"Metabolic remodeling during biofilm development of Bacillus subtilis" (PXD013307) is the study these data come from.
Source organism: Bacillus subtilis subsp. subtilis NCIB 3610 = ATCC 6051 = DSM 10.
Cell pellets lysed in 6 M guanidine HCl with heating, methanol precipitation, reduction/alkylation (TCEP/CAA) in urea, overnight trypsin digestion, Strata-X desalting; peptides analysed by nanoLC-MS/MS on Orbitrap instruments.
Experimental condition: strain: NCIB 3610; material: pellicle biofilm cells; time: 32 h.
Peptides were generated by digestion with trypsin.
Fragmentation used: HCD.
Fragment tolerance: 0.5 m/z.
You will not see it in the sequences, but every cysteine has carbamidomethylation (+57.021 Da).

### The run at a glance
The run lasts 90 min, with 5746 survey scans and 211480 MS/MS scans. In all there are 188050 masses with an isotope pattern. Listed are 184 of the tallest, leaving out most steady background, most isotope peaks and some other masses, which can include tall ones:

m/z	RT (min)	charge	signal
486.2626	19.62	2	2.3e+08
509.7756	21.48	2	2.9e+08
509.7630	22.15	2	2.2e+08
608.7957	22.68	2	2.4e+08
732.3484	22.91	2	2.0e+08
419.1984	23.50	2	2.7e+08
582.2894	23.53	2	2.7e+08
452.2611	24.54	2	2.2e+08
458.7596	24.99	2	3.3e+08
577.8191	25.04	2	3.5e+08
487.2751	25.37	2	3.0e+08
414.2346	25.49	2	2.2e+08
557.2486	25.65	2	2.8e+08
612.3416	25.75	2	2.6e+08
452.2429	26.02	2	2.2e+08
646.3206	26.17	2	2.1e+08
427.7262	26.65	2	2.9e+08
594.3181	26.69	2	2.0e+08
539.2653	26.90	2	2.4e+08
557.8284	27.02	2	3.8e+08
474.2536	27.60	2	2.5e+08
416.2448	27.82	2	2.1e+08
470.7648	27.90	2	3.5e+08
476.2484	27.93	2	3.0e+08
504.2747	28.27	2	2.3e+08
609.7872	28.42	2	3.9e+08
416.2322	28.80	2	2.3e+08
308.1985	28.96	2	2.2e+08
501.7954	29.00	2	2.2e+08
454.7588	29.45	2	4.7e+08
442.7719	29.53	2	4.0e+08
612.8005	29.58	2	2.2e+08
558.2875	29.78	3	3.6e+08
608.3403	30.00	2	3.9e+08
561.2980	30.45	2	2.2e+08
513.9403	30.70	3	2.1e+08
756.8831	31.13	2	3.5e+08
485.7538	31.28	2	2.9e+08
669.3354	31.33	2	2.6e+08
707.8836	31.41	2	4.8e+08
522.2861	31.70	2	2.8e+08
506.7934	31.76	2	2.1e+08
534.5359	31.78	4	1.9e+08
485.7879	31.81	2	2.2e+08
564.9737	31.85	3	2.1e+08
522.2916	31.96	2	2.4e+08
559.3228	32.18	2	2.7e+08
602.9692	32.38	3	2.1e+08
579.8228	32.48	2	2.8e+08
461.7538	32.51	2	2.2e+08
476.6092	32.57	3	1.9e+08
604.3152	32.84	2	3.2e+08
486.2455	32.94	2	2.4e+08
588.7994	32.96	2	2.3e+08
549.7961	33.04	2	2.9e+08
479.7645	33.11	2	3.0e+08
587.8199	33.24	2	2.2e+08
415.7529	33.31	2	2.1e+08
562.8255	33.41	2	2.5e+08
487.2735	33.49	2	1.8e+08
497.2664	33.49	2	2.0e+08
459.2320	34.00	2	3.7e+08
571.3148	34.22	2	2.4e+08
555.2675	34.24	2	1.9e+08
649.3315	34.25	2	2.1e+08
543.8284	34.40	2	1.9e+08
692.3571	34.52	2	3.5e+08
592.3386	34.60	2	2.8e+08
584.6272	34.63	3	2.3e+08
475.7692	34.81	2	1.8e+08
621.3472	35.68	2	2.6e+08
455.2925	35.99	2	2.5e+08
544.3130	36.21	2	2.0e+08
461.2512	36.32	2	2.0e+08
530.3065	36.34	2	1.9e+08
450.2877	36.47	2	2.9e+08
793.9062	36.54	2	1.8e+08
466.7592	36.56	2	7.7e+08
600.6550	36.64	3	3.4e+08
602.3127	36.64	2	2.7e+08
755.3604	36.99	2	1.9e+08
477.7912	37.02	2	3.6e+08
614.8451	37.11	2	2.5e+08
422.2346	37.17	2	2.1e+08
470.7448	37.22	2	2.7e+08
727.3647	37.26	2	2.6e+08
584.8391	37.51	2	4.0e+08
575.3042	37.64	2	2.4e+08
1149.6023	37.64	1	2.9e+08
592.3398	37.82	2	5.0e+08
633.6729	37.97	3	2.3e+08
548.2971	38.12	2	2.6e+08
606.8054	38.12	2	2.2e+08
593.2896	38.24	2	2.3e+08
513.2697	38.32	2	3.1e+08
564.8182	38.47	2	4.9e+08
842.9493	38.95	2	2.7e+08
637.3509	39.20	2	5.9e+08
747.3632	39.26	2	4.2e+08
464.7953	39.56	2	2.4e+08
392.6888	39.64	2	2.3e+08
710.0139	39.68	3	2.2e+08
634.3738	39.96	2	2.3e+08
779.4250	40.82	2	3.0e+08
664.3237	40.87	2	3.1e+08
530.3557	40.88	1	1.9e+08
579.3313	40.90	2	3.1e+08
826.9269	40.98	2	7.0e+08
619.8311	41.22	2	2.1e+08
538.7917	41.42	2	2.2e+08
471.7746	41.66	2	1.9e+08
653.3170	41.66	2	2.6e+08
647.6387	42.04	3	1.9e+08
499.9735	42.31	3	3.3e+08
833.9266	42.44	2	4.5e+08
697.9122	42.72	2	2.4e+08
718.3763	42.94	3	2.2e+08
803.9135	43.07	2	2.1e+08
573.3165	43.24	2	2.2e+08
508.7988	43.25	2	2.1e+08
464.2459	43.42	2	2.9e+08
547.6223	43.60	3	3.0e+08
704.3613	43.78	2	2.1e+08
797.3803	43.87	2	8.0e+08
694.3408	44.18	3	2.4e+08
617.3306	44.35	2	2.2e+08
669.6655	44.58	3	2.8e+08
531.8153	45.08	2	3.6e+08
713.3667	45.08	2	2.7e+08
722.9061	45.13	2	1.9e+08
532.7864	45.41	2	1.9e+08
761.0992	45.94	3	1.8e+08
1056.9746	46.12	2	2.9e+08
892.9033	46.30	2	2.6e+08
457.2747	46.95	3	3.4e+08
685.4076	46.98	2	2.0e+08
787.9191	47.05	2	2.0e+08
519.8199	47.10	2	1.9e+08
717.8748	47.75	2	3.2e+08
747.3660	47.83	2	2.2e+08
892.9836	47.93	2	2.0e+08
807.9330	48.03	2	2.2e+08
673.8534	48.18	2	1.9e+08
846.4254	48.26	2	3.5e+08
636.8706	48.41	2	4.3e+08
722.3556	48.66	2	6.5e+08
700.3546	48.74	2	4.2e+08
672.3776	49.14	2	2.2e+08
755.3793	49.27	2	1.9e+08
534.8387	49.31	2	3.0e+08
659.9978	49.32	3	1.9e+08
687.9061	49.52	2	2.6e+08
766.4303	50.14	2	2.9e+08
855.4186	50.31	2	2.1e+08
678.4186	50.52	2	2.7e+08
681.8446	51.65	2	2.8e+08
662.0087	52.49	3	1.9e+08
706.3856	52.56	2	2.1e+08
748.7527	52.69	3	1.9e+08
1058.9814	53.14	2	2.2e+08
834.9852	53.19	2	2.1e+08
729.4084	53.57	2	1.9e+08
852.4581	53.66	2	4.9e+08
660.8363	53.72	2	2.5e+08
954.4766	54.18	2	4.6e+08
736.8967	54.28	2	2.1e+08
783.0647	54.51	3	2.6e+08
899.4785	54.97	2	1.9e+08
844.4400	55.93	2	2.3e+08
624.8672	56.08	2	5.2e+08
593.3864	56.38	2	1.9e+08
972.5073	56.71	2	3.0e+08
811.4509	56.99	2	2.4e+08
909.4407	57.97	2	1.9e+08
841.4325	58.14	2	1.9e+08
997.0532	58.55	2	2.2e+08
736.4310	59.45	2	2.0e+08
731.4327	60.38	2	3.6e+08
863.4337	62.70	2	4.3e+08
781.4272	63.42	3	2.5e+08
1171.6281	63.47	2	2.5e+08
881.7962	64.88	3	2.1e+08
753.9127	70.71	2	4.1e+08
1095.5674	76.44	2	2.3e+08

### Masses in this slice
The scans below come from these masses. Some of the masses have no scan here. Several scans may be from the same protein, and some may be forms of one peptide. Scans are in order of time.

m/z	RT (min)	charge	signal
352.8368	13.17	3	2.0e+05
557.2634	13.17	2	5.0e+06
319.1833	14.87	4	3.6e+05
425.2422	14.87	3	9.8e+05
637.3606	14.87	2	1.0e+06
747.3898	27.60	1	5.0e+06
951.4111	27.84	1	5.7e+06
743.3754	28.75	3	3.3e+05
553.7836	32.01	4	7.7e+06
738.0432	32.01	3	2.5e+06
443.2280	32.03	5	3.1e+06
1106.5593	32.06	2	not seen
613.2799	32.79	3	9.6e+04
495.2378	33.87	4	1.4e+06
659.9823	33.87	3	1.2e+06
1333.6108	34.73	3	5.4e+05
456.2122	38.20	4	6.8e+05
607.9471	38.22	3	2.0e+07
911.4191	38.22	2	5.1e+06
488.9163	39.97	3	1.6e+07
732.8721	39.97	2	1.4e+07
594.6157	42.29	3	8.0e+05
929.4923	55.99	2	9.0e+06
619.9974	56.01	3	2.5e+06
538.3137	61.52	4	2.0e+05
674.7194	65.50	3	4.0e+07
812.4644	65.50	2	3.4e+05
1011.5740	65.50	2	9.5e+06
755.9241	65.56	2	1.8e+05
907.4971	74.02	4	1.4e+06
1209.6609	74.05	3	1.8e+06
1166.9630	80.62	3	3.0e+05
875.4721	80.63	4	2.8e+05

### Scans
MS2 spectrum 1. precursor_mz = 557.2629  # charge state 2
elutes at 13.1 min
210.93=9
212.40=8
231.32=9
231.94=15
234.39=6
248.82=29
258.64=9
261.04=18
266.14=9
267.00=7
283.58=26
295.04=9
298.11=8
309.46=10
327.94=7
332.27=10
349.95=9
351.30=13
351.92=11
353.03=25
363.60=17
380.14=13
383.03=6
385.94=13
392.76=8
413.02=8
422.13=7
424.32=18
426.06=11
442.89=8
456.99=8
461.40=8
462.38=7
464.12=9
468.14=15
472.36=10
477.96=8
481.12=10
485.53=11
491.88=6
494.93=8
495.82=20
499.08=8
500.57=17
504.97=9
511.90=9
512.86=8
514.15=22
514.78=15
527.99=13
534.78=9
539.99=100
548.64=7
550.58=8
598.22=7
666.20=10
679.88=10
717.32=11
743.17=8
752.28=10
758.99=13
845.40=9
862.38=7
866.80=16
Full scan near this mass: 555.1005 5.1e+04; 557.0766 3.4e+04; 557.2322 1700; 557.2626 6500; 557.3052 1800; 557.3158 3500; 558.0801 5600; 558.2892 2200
Marked peaks: y3 +DTK 363.60, y4 +H 500.57, b4 309.46, b9 866.80, b3-H2O 234.39, parent-H2O 2+ 548.64
Peptide: GGHGAHPHDTK, moderate, 65%
From: Putative amidohydrolase YhaA (yhaA, O07598), if the peptide is right

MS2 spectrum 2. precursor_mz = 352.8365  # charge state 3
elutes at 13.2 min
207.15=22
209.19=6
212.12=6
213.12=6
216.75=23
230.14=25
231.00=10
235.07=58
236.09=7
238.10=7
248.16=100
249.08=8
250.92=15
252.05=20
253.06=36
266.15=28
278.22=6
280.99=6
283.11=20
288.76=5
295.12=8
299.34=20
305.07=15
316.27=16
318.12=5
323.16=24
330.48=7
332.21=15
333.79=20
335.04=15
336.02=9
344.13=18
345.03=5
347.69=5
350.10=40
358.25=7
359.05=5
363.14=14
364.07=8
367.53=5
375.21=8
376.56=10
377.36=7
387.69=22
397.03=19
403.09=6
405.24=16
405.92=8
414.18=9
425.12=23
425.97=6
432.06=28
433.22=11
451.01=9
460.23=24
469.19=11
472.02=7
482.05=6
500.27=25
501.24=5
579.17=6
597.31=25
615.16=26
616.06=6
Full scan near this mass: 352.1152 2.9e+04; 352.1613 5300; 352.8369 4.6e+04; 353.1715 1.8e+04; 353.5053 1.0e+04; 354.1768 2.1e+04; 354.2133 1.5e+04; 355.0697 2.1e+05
Marked peaks: y2 +TK 248.16, y3 +D 363.14, y4 +H 500.27, y5 +P 597.31, y5 2+ 299.34, b3 +GHG 252.05, b4 +A 323.16, b5 +H 460.23, b7 2+ +PH 347.69, b8 2+ +D 405.24, y2-H2O 230.14, y4 M+1 501.24
Peptide: GHGAHPHDTK, very strong, 99%
From: Putative amidohydrolase YhaA (yhaA, O07598)

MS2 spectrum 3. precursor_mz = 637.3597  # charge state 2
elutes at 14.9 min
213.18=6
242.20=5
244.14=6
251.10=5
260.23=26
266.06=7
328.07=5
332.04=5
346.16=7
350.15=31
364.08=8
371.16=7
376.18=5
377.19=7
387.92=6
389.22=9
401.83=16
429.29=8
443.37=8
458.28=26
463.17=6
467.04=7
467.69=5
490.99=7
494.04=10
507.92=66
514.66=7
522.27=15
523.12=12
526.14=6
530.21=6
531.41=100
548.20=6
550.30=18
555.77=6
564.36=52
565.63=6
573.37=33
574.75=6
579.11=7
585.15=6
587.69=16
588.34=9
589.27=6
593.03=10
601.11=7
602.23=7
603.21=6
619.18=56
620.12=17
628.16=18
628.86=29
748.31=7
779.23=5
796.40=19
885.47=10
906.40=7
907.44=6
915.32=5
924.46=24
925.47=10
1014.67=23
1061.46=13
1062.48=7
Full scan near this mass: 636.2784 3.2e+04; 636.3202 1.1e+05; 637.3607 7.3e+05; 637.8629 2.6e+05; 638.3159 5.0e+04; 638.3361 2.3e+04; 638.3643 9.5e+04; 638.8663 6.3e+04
Marked peaks: y2 +LK 260.23, y3 +E 389.22, y4 +H 526.14, y6 +NR 796.40, y7 +Q 924.46, y8 +H 1061.46, y8 2+ 531.41, y9 2+ +L 587.69, b2 +VL 213.18, b3 +H 350.15, b6 +QNR 748.31, b7 +H 885.47, b8 2+ +E 507.92, b9 2+ +L 564.36, y2-H2O 242.20, y3-H2O 371.16, y7-H2O 906.40, y8-H2O 2+ 522.27, parent-H2O 2+ 628.16, y7 M+1 925.47, y8 M+1 1062.48
Peptide: VLHQNRHELK, very strong, 99%
From: Putative amidohydrolase YhaA (yhaA, O07598)

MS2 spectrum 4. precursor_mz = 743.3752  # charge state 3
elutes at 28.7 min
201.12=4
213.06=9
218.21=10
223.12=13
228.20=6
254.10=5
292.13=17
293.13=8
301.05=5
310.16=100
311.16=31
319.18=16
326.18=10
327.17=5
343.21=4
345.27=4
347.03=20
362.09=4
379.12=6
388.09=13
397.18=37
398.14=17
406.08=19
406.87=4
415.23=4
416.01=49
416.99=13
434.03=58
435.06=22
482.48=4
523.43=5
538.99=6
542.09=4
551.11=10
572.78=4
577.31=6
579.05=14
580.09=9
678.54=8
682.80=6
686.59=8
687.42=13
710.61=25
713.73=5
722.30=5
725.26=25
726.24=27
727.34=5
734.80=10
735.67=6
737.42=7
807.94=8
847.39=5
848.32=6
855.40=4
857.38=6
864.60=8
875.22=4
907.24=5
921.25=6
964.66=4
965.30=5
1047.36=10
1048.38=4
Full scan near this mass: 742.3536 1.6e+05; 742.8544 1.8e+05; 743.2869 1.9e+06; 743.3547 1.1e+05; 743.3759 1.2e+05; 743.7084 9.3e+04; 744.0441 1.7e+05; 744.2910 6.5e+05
Marked peaks: y2 +AK 218.21, y4 +AV 388.09, y21 3+ 710.61, b3 +VPG 254.10, b6 2+ +VM(+15.99)H 319.18, b16 2+ 807.94, b17 2+ +L 864.60, y2-NH3 201.12
Peptide: VPGVM(+15.99)HACGHDGHTAALLAVAK, strong, 90%
From: Putative amidohydrolase YhaA (yhaA, O07598)

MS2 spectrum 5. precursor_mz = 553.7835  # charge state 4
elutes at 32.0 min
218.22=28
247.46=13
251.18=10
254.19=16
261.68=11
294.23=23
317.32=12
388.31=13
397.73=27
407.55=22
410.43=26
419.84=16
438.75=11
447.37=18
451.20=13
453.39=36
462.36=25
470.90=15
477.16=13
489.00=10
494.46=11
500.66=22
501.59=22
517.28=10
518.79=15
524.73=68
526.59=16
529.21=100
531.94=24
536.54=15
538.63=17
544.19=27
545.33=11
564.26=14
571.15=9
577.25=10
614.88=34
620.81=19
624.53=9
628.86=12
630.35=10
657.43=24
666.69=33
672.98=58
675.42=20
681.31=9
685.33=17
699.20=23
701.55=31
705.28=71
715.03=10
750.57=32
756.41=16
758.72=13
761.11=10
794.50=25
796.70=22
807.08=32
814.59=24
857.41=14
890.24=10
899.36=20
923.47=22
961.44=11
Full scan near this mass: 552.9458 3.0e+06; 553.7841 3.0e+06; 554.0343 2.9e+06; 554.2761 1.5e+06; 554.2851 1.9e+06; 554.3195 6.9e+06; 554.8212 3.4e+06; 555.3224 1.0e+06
Relative to scan 4, this peptide measures about 16.00 Da lighter. The peaks in common include that scan's b3 and y2. Shifted by that mass, divided by the ion's charge: scan 4's y21 3+ to 705.28.
Marked peaks: y2 +AK 218.22, y3 +V 317.32, y11 2+ 526.59, y14 2+ +GHD 681.31, y15 2+ +C 761.11, y16 2+ +A 796.70, y20 3+ 672.98, y21 3+ +P 705.28, b3 +VPG 254.19, y4 or b11 3+ 388.31
Peptide: VPGVMHACGHDGHTAALLAVAK, very strong, 99%
From: Putative amidohydrolase YhaA (yhaA, O07598)

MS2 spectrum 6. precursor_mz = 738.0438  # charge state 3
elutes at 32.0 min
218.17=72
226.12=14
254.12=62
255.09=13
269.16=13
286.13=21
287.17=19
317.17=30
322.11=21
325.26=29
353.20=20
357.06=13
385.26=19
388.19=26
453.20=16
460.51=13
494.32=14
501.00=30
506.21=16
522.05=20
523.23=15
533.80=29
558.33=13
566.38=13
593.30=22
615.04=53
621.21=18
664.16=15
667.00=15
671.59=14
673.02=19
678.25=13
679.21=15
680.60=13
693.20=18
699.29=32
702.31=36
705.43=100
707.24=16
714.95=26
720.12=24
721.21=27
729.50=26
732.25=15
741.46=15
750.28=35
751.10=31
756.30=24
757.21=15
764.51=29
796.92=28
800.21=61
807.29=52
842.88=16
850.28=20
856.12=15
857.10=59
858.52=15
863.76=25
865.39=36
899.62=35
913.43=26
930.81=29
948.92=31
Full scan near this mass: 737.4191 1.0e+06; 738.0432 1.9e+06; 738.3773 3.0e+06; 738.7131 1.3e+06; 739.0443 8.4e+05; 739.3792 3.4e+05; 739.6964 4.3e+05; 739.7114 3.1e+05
The same neutral mass as scan 5, in a different charge state and at about the same time. The peaks in common include scan 5's b3, y2 and y3.
Marked peaks: y2 +AK 218.17, y3 +V 317.17, y4 +A 388.19, y17 2+ 865.39, b3 +VPG 254.12, b4 +V 353.20, b6 +MH 621.21, b13 2+ 678.25, b15 2+ +TA 764.51, b16 2+ +A 800.21, b18 2+ +LL 913.43, b19 2+ +A 948.92, a3 226.12, a6 593.30, parent-H2O 3+ 732.25
Peptide: VPGVMHACGHDGHTAALLAVAK, very strong, 99%
From: Putative amidohydrolase YhaA (yhaA, O07598)

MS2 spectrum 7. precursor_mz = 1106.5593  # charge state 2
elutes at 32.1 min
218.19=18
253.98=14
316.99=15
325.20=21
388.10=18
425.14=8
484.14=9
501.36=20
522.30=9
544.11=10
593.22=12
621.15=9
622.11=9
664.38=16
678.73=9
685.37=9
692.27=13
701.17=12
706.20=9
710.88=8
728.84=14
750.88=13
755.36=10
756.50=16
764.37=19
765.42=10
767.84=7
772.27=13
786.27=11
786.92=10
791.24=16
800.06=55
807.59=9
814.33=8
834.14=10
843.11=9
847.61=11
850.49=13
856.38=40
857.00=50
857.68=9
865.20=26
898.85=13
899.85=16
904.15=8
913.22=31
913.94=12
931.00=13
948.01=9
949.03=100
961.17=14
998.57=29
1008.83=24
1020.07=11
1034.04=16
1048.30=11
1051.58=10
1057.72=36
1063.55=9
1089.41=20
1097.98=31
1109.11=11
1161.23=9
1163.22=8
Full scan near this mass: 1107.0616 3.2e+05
Same neutral mass as scan 5, in a different charge state and at about the same time. Shared peaks include that scan's b3, y2 and y3.
Marked peaks: y2 +AK 218.19, y3 +V 316.99, y4 +A 388.10, y5 +L 501.36, y7 +AL 685.37, y8 +A 756.50, y9 +T 857.68, y11 +GH 1051.58, b3 +VPG 253.98, b5 +VM 484.14, b6 +H 621.15, b7 +A 692.27, b11 1161.23, b16 2+ 800.06, b17 2+ +L 856.38, b18 2+ +L 913.22, a4 325.20, a6 593.22, a7 664.38, parent-H2O 2+ 1097.98
Peptide: VPGVMHACGHDGHTAALLAVAK, very strong, 99%
From: Putative amidohydrolase YhaA (yhaA, O07598)

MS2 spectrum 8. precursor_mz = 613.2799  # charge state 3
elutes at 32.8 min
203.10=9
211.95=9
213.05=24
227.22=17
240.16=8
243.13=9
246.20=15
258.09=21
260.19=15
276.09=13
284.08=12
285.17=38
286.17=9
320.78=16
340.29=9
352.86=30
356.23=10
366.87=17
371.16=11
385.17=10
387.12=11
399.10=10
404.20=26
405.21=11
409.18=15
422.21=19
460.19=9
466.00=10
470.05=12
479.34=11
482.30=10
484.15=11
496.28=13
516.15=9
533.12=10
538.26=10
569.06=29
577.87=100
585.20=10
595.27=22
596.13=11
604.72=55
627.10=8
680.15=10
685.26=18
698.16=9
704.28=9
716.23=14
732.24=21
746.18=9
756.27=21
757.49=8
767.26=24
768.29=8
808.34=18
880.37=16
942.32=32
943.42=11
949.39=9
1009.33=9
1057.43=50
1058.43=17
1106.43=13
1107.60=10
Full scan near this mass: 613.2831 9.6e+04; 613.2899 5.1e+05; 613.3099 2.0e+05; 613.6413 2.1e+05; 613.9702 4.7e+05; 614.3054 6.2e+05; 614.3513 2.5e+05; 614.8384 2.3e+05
Marked peaks: y2 +EK 276.09, y4 +QE 533.12, y5 +F 680.15, y6 +S 767.26, y7 +L 880.37, y8 +E 1009.33, y9 +P 1106.43, b3 +HFH 422.21, b4 +M(+15.99) 569.06, b5 +Y 732.24, b5 2+ 366.87, b3-H2O 404.20, b2 or b4 2+ 285.17, y3-H2O or b9 3+ 387.12, y6 M+1 768.29, y9 M+1 1107.60
Peptide: HFHM(+15.99)YPELSFQEEK, very strong, 99%
From: Putative amidohydrolase YhaA (yhaA, O07598)

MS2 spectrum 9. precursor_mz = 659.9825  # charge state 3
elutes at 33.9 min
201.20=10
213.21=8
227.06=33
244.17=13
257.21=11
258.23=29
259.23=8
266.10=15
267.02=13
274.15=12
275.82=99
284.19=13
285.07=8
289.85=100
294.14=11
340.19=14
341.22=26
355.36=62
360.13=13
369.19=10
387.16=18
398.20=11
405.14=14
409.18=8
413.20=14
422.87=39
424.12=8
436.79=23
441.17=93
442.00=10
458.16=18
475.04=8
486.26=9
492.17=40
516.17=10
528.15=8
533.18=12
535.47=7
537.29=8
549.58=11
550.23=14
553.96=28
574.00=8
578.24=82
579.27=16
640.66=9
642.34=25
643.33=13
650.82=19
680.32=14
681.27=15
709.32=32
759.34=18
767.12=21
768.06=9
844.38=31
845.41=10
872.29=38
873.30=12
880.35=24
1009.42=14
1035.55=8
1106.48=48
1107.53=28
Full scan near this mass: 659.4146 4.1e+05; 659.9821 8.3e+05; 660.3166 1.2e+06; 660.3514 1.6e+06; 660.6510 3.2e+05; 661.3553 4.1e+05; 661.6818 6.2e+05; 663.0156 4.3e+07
Compared with scan 8, the neutral mass is about 140.11 Da heavier. Recurring here: that scan's y4, y5, y7, y8 and y9. Moved by the same mass, divided by the ion's charge: scan 8's b4 to 709.32 (b5 here), b5 to 872.29 (b6 here), b5 2+ to 436.79 (b6 2+ here).
Marked peaks: y3 +EEK 405.14, y4 +Q 533.18, y5 +F 680.32, y7 +LS 880.35, y8 +E 1009.42, y9 +P 1106.48, y9 2+ 553.96, b2 +RH 294.14, b3 +F 441.17, b4 +H 578.24, b4 2+ 289.85, b5 +M 709.32, b5 2+ 355.36, b6 +Y 872.29, b6 2+ 436.79, b8 2+ +PE 549.58, y3-H2O 387.16, y4-NH3 516.17, b3-NH3 424.12, a2 266.10, a3 413.20, a5 681.27, a6 844.38, b3 M+1 442.00, b4 M+1 579.27, b6 M+1 873.30, y9 M+1 1107.53
Peptide: RHFHMYPELSFQEEK, very strong, 99%
From: Putative amidohydrolase YhaA (yhaA, O07598)

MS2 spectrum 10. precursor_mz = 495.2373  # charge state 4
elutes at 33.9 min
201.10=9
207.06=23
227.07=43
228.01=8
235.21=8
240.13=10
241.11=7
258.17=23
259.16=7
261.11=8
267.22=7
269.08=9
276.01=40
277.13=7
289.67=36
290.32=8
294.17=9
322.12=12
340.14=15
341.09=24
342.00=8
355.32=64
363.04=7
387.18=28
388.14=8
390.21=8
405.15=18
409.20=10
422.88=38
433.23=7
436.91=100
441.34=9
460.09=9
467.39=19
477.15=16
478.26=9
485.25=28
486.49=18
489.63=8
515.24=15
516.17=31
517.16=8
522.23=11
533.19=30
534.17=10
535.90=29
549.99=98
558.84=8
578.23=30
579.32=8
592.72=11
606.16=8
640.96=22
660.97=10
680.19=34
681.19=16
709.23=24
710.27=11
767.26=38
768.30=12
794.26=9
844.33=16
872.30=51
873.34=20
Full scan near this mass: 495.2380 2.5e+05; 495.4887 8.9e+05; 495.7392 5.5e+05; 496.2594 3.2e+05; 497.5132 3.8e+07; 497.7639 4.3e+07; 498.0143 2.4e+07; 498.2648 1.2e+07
The same neutral mass as scan 9, in a different charge state and at about the same time. The peaks in common include scan 9's b5, b5 2+, b6, b6 2+, b8 2+, y3, y4 and y5.
Marked peaks: y2 +EK 276.01, y3 +E 405.15, y4 +Q 533.19, y4 2+ 267.22, y5 +F 680.19, y6 +S 767.26, b2 +RH 294.17, b4 +FH 578.23, b4 2+ 289.67, b5 +M 709.23, b5 2+ 355.32, b6 +Y 872.30, b6 2+ 436.91, b7 2+ +P 485.25, b8 2+ +E 549.99, b9 2+ +L 606.16, y4-NH3 516.17, a6 844.33, y4-NH3 M+1 517.16, y4 M+1 534.17, b4 M+1 579.32, y5 M+1 681.19, b5 M+1 710.27, y6 M+1 768.30, b6 M+1 873.34
Peptide: RHFHMYPELSFQEEK, very strong, 99%
From: Putative amidohydrolase YhaA (yhaA, O07598)

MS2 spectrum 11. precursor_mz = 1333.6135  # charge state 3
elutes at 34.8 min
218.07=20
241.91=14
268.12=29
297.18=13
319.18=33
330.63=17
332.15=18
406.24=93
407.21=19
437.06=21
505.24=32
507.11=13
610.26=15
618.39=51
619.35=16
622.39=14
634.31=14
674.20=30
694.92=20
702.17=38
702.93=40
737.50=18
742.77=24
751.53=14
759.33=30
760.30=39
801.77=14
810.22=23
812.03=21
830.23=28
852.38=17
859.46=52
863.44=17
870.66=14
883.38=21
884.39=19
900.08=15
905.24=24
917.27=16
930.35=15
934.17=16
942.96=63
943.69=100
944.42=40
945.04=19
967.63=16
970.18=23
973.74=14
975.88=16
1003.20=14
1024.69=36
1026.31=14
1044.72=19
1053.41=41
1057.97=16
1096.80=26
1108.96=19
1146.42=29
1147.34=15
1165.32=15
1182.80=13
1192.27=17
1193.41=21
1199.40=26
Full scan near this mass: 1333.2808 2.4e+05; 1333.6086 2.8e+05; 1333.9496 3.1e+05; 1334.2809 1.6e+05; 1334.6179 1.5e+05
Marked peaks: y2 +AK 218.07, y3 +T 319.18, y4 +S 406.24, y5 +V 505.24, y6 +L 618.39, y12 2+ 634.31, y18 2+ 942.96, y19 2+ +Y 1024.69, y20 2+ +G 1053.41, y26 3+ 973.74, b6 702.17, b7 +G 759.33, b8 +A 830.23, b9 +S 917.27, b15 2+ 883.38, b17 2+ +QG 975.88, b31 3+ 1165.32, y8-NH3 852.38, b13 2+ or y7-H2O 737.50, y4 M+1 407.21, y6 M+1 619.35
Peptide: GICSM(+15.99)HGASYEYTYEQGYPAVVNHPAETNHLVSTAK isolated at M+1, moderate, 80%; else GICSM(+15.99)HGASYEYTYEQGYPAVVN(+0.98)HPAETNHLVSTAK, very weak, 15%
A deamidated peptide is hard to tell from a heavier isotope of the unmodified one.
From: Putative amidohydrolase YhaA (yhaA, O07598)

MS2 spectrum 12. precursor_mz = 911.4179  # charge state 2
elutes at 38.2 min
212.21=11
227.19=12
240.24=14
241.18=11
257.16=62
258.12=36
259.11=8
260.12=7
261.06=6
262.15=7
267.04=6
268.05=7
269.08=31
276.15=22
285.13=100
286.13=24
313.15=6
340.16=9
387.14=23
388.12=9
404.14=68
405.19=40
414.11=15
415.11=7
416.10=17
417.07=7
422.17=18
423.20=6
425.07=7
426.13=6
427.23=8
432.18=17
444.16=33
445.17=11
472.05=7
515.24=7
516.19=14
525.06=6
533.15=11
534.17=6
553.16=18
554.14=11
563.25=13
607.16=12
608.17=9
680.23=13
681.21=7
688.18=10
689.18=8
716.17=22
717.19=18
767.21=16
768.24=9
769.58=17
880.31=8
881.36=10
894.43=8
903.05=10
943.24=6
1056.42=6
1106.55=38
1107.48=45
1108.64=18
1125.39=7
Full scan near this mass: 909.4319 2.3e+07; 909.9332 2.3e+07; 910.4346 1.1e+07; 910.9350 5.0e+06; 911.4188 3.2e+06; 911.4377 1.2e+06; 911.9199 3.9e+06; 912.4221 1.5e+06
Compared with scan 8, this peptide measures about 16.00 Da lighter. Recurring here: that scan's b3, y2, y4, y5, y6, y7 and y9. Shifted by that mass: scan 8's b4 to 553.16, b5 to 716.17.
Marked peaks: y2 +EK 276.15, y3 +E 405.19, y4 +Q 533.15, y5 +F 680.23, y6 +S 767.21, y7 +L 880.31, y9 +PE 1106.55, y12 2+ +HMY 769.58, b2 +HF 285.13, b3 +H 422.17, b4 +M 553.16, b5 +Y 716.17, y3-H2O 387.14, y4-H2O 515.24, y4-NH3 516.19, b2-H2O 267.04, b2-NH3 268.05, b3-H2O 404.14, a2 257.16, b3 M+1 423.20, y5 M+1 681.21, y6 M+1 768.24
Peptide: HFHMYPELSFQEEK, very strong, 99%
From: Putative amidohydrolase YhaA (yhaA, O07598)

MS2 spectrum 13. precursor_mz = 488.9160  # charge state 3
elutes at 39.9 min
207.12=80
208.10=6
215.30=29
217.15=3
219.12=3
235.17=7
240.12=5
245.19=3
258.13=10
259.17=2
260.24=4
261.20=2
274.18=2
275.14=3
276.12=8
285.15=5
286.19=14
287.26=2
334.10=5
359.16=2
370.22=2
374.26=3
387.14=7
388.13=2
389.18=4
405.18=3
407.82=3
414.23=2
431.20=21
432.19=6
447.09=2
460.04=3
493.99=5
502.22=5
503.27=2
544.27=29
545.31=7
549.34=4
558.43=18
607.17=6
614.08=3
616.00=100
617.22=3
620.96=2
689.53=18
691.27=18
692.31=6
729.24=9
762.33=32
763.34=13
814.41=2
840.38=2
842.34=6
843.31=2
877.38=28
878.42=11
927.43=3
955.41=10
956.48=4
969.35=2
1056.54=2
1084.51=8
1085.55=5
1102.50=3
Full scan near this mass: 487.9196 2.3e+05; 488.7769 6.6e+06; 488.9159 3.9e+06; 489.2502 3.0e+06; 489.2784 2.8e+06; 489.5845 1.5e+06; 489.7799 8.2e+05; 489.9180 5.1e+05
Marked peaks: y2 +EK 276.12, y3 +L 389.18, y4 +I 502.22, y6 2+ +RD 387.14, y8 2+ +NV 493.99, y9 2+ +E 558.43, y10 2+ +D 616.00, y11 2+ +F 689.53, b2 +SF 235.17, y2-H2O 258.13, b2-H2O 217.15, a2 207.12
Peptide: SFDENVRDILEK, very strong, 99%
From: Putative amidohydrolase YhaA (yhaA, O07598)

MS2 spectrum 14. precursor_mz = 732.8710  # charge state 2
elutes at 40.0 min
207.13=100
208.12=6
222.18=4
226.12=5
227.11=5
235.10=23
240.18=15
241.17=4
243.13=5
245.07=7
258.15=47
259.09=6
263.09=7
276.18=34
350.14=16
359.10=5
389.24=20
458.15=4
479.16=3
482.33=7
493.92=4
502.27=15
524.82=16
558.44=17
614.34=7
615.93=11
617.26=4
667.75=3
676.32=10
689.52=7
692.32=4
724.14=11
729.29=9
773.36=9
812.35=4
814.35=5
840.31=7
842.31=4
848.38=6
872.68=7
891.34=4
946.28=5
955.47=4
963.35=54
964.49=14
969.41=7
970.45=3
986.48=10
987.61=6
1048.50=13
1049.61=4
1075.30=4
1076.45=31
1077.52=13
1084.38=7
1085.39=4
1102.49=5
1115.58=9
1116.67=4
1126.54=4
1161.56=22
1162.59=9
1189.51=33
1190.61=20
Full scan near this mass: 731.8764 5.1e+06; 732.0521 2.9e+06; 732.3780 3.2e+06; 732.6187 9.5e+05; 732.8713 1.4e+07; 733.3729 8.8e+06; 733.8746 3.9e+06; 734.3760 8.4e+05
The same neutral mass as scan 13, at another charge and at about the same time. The peaks in common include that scan's b2, y2, y3, y4, y8 2+, y9 2+ and y10 2+.
Marked peaks: y2 +EK 276.18, y3 +L 389.24, y4 +I 502.27, y5 +D 617.26, y6 +R 773.36, y8 +NV 986.48, y8 2+ 493.92, y9 +E 1115.58, y9 2+ 558.44, y10 2+ +D 615.93, b2 +SF 235.10, b3 +D 350.14, b4 +E 479.16, b6 +NV 692.32, b7 +R 848.38, b8 +D 963.35, b9 +I 1076.45, b10 +L 1189.51, y2-H2O 258.15, y8-NH3 969.41, b8-NH3 946.28, a2 207.13, a9 1048.50, a10 1161.56, parent-H2O 2+ 724.14, b8 M+1 964.49, y8-NH3 M+1 970.45, y8 M+1 987.61, b9 M+1 1077.52, y9 M+1 1116.67, b10 M+1 1190.61
Peptide: SFDENVRDILEK, very strong, 99%
From: Putative amidohydrolase YhaA (yhaA, O07598)

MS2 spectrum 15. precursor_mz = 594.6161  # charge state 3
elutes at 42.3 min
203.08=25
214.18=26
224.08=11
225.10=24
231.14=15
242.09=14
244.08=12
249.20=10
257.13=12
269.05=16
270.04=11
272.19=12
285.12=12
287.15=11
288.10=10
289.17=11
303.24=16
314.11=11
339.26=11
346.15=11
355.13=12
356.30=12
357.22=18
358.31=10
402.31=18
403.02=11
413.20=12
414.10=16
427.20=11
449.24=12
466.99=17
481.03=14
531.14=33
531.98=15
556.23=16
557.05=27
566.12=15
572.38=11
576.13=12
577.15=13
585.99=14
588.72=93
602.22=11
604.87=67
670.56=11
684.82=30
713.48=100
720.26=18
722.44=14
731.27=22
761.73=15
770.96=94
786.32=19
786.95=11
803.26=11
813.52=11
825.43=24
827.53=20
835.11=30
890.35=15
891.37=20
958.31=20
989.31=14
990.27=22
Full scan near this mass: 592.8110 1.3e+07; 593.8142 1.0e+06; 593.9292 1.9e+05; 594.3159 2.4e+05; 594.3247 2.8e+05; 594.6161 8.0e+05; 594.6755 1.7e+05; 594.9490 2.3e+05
Marked peaks: y6 803.26, y7 2+ +E 466.99, y8 2+ +E 531.14, y9 2+ +F 604.87, y10 2+ +C 684.82, y11 2+ +G 713.48, y12 2+ +D 770.96, y13 2+ +L 827.53, b2 +QL 242.09, b3 +D 357.22, b4 +G 414.10, b2-H2O 224.08, b3-H2O 339.26, a2 214.18, parent-H2O 3+ 588.72
Peptide: QLDGCFEEMVEIRR, very strong, 99%
From: Putative amidohydrolase YhaA (yhaA, O07598)

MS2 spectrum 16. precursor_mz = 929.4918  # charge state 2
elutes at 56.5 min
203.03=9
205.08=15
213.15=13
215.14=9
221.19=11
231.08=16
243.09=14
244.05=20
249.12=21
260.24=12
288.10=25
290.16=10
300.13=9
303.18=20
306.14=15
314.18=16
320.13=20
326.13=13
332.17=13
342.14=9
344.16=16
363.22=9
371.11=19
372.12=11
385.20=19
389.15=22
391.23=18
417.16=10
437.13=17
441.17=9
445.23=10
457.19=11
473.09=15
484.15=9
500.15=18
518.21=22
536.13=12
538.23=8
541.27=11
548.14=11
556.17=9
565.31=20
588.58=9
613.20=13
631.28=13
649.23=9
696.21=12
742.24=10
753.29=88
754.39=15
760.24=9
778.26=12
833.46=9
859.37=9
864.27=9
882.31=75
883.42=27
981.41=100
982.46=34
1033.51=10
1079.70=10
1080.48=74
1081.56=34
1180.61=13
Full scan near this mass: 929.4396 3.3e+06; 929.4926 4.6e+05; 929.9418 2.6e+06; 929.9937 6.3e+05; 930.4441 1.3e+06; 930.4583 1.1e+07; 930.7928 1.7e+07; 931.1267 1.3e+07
Marked peaks: y2 +IR 288.10, y3 +P 385.20, y4 +V 484.15, y5 +G 541.27, y9 1033.51, b3 +TAA 244.05, b4 +F 391.23, a4 363.22
Peptide: TAAFIASYYESLGVPIR, strong, 90%
From: Putative amidohydrolase YhaA (yhaA, O07598)

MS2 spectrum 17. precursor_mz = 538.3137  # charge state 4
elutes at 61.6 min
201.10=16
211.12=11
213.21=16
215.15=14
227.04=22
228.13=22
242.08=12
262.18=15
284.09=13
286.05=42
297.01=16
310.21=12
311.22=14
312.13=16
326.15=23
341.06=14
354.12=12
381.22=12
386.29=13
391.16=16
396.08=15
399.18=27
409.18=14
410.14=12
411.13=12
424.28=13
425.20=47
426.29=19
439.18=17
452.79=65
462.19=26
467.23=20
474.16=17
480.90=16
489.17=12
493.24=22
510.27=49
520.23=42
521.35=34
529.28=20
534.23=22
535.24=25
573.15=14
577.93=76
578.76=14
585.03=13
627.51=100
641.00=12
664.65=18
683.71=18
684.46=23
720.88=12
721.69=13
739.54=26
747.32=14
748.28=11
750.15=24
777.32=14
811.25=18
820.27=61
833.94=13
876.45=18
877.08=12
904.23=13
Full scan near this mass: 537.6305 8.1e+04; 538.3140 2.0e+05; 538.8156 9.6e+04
Marked peaks: y4 489.17, y6 +HI 739.54, y10 2+ 577.93, y11 2+ +V 627.51, y15 2+ 820.27, y16 2+ +I 876.45, b3 +DAV 286.05, b4 +L 399.18, b4-H2O 381.22
Peptide: DAVLIGSQIVSSLQHIVSRK, very strong, 99%
From: Putative amidohydrolase YhaA (yhaA, O07598)

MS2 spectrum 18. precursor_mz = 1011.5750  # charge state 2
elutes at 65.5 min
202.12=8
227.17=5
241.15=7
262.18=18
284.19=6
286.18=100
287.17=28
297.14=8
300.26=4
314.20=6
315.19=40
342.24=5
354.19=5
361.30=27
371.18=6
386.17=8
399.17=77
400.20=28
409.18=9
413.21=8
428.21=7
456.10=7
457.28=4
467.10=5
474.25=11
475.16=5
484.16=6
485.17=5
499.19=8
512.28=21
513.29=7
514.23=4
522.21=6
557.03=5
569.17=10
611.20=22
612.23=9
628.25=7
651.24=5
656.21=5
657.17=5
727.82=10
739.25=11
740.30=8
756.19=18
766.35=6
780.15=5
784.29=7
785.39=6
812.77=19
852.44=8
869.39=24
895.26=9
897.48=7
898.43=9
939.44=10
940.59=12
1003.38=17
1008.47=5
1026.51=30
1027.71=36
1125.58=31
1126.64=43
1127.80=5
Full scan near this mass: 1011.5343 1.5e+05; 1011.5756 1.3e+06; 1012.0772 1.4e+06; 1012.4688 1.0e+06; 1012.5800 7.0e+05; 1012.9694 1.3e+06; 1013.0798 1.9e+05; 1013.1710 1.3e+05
Relative to scan 17, the neutral mass is about 128.09 Da lighter. Shared peaks include that scan's b3 and b4. Shifted by that mass, divided by the ion's charge: that scan's y4 to 361.30 (y3 here), y6 to 611.20 (y5 here), y16 2+ to 812.77 (y15 2+ here).
Marked peaks: y2 +SR 262.18, y3 +V 361.30, y4 +I 474.25, y5 +H 611.20, y6 +Q 739.25, y7 +L 852.44, y8 +S 939.44, y9 +S 1026.51, y10 +V 1125.58, y13 2+ +SQI 727.82, y15 2+ +IG 812.77, b3 +DAV 286.18, b4 +L 399.17, b5 +I 512.28, b6 +G 569.17, b7 +S 656.21, b8 +Q 784.29, b9 +I 897.48, y9-H2O 1008.47, b8-H2O 766.35, a4 371.18, a5 484.16, a7 628.25, y14 2+ or a8 756.19, y16 2+ or a9 869.39, parent-NH3 2+ 1003.38, b4 M+1 400.20, y4 M+1 475.16, b5 M+1 513.29, y5 M+1 612.23
Peptide: DAVLIGSQIVSSLQHIVSR, very strong, 99%
From: Putative amidohydrolase YhaA (yhaA, O07598)

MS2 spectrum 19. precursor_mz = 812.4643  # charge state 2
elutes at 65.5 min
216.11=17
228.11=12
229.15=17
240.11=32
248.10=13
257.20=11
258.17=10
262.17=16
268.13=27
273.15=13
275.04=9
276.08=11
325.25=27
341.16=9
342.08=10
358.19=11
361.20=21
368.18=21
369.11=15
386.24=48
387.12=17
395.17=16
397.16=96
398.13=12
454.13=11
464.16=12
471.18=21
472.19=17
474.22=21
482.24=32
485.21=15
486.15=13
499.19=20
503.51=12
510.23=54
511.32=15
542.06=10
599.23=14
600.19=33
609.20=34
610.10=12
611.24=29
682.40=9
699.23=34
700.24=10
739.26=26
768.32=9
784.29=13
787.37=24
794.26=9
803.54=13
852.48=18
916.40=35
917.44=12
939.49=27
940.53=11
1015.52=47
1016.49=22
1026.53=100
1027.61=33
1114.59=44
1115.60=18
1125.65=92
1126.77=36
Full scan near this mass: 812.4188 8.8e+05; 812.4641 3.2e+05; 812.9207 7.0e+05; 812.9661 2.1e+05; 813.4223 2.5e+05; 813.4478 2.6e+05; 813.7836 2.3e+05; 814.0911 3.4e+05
Compared with scan 18, the neutral mass is about 398.22 Da lighter. The two peak together, so the shorter may have broken off the longer in the ion source. The peaks in common include that scan's y3, y4, y5, y6, y7, y8, y9 and y10. Shifted by that mass: that scan's b8 to 386.24 (b4 here), b9 to 499.19 (b5 here).
Marked peaks: y2 +SR 262.17, y3 +V 361.20, y4 +I 474.22, y5 +H 611.24, y6 +Q 739.26, y7 +L 852.48, y8 +S 939.49, y9 +S 1026.53, y10 +V 1125.65, b4 386.24, b5 +I 499.19, b3-H2O 240.11, b4-H2O 368.18, b5-NH3 482.24, a4 358.19, a5 471.18, parent-H2O 2+ 803.54, b4 M+1 387.12, y8 M+1 940.53, y9 M+1 1027.61, y10 M+1 1126.77
Peptide: IGSQIVSSLQHIVSR, very strong, 99%
From: Putative amidohydrolase YhaA (yhaA, O07598)

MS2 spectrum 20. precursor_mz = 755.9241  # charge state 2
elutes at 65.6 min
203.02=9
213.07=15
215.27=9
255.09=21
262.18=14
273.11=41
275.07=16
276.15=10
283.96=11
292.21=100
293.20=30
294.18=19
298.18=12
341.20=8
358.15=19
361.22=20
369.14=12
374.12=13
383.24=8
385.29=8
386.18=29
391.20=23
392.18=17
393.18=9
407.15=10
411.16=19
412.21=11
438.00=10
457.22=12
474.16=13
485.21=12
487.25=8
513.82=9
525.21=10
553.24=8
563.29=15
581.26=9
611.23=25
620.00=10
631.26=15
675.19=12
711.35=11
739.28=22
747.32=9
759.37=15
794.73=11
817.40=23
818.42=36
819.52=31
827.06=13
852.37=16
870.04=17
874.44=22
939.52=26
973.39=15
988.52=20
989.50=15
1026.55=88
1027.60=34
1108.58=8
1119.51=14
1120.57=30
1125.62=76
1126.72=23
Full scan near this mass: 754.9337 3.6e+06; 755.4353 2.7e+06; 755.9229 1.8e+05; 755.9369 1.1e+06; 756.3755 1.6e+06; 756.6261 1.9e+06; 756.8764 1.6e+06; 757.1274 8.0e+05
Against scan 19, the neutral mass is about 113.08 Da lighter. Shared peaks include scan 19's y2, y3, y4, y6, y7, y8, y9 and y10. Moved by the same mass: that scan's b4 to 273.11 (b3 here), b5 to 386.18 (b4 here).
Marked peaks: y2 +SR 262.18, y3 +V 361.22, y4 +I 474.16, y6 +QH 739.28, y7 +L 852.37, y8 +S 939.52, y9 +S 1026.55, y9 2+ 513.82, y10 +V 1125.62, y10 2+ 563.29, y11 2+ +I 620.00, b3 +GSQ 273.11, b4 +I 386.18, b5 +V 485.21, y10-NH3 1108.58, b3-H2O 255.09, b4-NH3 369.14, a4 358.15, a5 or y4-NH3 457.22, y9 M+1 1027.60, y10 M+1 1126.72
Peptide: GSQIVSSLQHIVSR, very strong, 99%
From: Putative amidohydrolase YhaA (yhaA, O07598)

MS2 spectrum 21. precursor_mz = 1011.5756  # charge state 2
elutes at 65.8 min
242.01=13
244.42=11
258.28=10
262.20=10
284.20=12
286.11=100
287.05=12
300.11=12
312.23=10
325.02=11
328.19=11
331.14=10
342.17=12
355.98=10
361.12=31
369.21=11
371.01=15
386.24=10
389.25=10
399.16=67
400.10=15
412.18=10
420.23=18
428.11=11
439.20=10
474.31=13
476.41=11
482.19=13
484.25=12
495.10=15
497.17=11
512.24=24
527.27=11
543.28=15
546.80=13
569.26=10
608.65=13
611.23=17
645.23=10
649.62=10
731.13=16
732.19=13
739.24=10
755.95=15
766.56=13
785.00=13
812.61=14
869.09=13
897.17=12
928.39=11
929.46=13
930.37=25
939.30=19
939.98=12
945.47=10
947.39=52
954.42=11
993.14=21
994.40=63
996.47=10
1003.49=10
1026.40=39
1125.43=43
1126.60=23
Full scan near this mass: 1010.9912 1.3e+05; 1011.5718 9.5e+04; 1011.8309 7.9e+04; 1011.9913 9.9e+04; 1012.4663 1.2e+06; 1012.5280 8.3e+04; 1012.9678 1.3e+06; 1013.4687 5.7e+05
Same precursor as scan 18 and at about the same time. Shared peaks include that scan's y3, y4, y5, y6, y8, y9, y10 and y15 2+.
Marked peaks: y2 +SR 262.20, y3 +V 361.12, y4 +I 474.31, y5 +H 611.23, y6 +Q 739.24, y8 +SL 939.30, y9 +S 1026.40, y10 +V 1125.43, y14 2+ 755.95, y15 2+ +I 812.61, y16 2+ +L 869.09, b3 +DAV 286.11, b4 +L 399.16, b5 +I 512.24, b6 +G 569.26, b10 996.47, a5 484.25, b4 M+1 400.10, y10 M+1 1126.60
Peptide: DAVLIGSQIVSSLQHIVSR, very strong, 99%
From: Putative amidohydrolase YhaA (yhaA, O07598)

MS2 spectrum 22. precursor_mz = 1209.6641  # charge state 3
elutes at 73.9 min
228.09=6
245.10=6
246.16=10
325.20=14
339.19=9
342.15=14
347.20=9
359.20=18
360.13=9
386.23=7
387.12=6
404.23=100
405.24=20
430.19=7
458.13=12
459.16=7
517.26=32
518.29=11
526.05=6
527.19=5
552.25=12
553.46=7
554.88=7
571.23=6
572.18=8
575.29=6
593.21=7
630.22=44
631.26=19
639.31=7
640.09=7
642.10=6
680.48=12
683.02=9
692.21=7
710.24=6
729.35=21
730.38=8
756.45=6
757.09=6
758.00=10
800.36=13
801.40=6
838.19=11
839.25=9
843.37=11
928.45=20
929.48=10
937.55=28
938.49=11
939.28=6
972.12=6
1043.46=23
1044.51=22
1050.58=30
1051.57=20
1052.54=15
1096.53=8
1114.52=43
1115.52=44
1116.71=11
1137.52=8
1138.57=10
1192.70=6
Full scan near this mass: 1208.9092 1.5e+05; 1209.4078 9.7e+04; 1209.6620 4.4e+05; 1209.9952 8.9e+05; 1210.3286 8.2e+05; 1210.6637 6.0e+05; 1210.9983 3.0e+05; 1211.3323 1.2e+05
Marked peaks: y2 +AR 246.16, y3 +T 347.20, y4 +G 404.23, y5 +I 517.26, y6 +L 630.22, y7 +V 729.35, y8 +A 800.36, y9 +Q 928.45, y10 +D 1043.46, y11 +A 1114.52, b3 +KVN 342.15, b5 +PI 552.25, b9 937.55, b10 +I 1050.58, b11 +S 1137.52, b19 2+ 972.12, y11-H2O 1096.53, y4 M+1 405.24, y5 M+1 518.29, y6 M+1 631.26, y7 M+1 730.38, y8 M+1 801.40, y9 M+1 929.48, b9 M+1 938.49, b10 M+1 1051.57
Peptide: KVNPIQSAVISTGSFIADNPFNVIADQAVLIGTAR, very strong, 99%
From: Putative amidohydrolase YhaA (yhaA, O07598)

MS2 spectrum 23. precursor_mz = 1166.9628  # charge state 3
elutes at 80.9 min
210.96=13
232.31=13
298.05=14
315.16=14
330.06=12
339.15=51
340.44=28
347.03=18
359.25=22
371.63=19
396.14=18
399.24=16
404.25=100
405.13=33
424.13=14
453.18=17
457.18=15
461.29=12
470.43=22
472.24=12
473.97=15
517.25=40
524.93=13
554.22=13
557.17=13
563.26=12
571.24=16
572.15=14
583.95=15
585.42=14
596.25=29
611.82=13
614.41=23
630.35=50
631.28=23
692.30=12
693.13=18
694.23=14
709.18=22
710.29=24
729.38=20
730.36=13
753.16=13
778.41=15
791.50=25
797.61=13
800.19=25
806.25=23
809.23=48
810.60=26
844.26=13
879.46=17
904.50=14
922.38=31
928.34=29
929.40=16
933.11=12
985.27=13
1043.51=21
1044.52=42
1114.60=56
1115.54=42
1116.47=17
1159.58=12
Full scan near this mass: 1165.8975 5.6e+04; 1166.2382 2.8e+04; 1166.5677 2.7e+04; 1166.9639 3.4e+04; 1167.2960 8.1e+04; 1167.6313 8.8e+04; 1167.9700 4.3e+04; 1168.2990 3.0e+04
Compared with scan 22, the neutral mass is about 128.10 Da lighter. Shared peaks include scan 22's y3, y4, y5, y6, y7, y9, y10 and y11. Moved by the same mass: that scan's b5 to 424.13 (b4 here), b9 to 809.23 (b8 here), b10 to 922.38 (b9 here).
Marked peaks: y3 +TAR 347.03, y4 +G 404.25, y5 +I 517.25, y6 +L 630.35, y7 +V 729.38, y9 +QA 928.34, y10 +D 1043.51, y11 +A 1114.60, y12 2+ +I 614.41, b4 424.13, b7 +QSA 710.29, b8 +V 809.23, b9 +I 922.38, b7-H2O 692.30, b9-H2O 904.50, y4 M+1 405.13, y6 M+1 631.28, y9 M+1 929.40, y11 M+1 1115.54
Peptide: VNPIQSAVISTGSFIADNPFNVIADQAVLIGTAR, strong, 90%
From: Putative amidohydrolase YhaA (yhaA, O07598)

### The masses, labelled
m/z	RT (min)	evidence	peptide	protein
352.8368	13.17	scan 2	GHGAHPHDTK	yhaA
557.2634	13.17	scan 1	GGHGAHPHDTK (uncertain)	yhaA, if the peptide is right
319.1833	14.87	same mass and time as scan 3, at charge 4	VLHQNRHELK	yhaA
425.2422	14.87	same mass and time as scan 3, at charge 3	VLHQNRHELK	yhaA
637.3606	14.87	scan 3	VLHQNRHELK	yhaA
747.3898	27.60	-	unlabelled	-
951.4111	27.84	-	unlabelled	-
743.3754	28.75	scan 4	VPGVM(+15.99)HACGHDGHTAALLAVAK	yhaA
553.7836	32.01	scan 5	VPGVMHACGHDGHTAALLAVAK	yhaA
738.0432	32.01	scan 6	VPGVMHACGHDGHTAALLAVAK	yhaA
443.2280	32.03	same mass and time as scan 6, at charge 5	VPGVMHACGHDGHTAALLAVAK	yhaA
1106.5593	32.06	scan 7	VPGVMHACGHDGHTAALLAVAK	yhaA
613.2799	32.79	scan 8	HFHM(+15.99)YPELSFQEEK	yhaA
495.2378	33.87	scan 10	RHFHMYPELSFQEEK	yhaA
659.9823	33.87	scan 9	RHFHMYPELSFQEEK	yhaA
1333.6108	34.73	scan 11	GICSM(+15.99)HGASYEYTYEQGYPAVVNHPAETNHLVSTAK isolated at M+1 (uncertain)	yhaA
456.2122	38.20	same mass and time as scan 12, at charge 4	HFHMYPELSFQEEK	yhaA
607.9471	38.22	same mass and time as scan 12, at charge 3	HFHMYPELSFQEEK	yhaA
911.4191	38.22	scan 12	HFHMYPELSFQEEK	yhaA
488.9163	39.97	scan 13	SFDENVRDILEK	yhaA
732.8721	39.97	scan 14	SFDENVRDILEK	yhaA
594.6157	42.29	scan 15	QLDGCFEEMVEIRR	yhaA
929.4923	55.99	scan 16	TAAFIASYYESLGVPIR	yhaA
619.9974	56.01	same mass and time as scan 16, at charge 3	TAAFIASYYESLGVPIR	yhaA
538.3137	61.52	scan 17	DAVLIGSQIVSSLQHIVSRK	yhaA
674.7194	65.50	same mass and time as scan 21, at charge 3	DAVLIGSQIVSSLQHIVSR	yhaA
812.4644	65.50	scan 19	IGSQIVSSLQHIVSR	yhaA
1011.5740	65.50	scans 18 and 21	DAVLIGSQIVSSLQHIVSR	yhaA
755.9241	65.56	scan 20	GSQIVSSLQHIVSR	yhaA
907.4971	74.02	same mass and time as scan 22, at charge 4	KVNPIQSAVISTGSFIADNPFNVIADQAVLIGTAR	yhaA
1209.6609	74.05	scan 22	KVNPIQSAVISTGSFIADNPFNVIADQAVLIGTAR	yhaA
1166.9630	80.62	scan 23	VNPIQSAVISTGSFIADNPFNVIADQAVLIGTAR	yhaA
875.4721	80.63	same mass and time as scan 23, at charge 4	VNPIQSAVISTGSFIADNPFNVIADQAVLIGTAR	yhaA

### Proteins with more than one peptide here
- Scans 2, 3, 4, 5, 6, 7, 8, 9, 10, 11, 12, 13, 14, 15, 16, 17, 18, 19, 20, 21, 22 and 23: 15 peptides of Putative amidohydrolase YhaA (yhaA, O07598). These scans cover residues 13-57, 101-132, 202-277 and 285-320 of its 396 residues. Scan 1 may belong here too.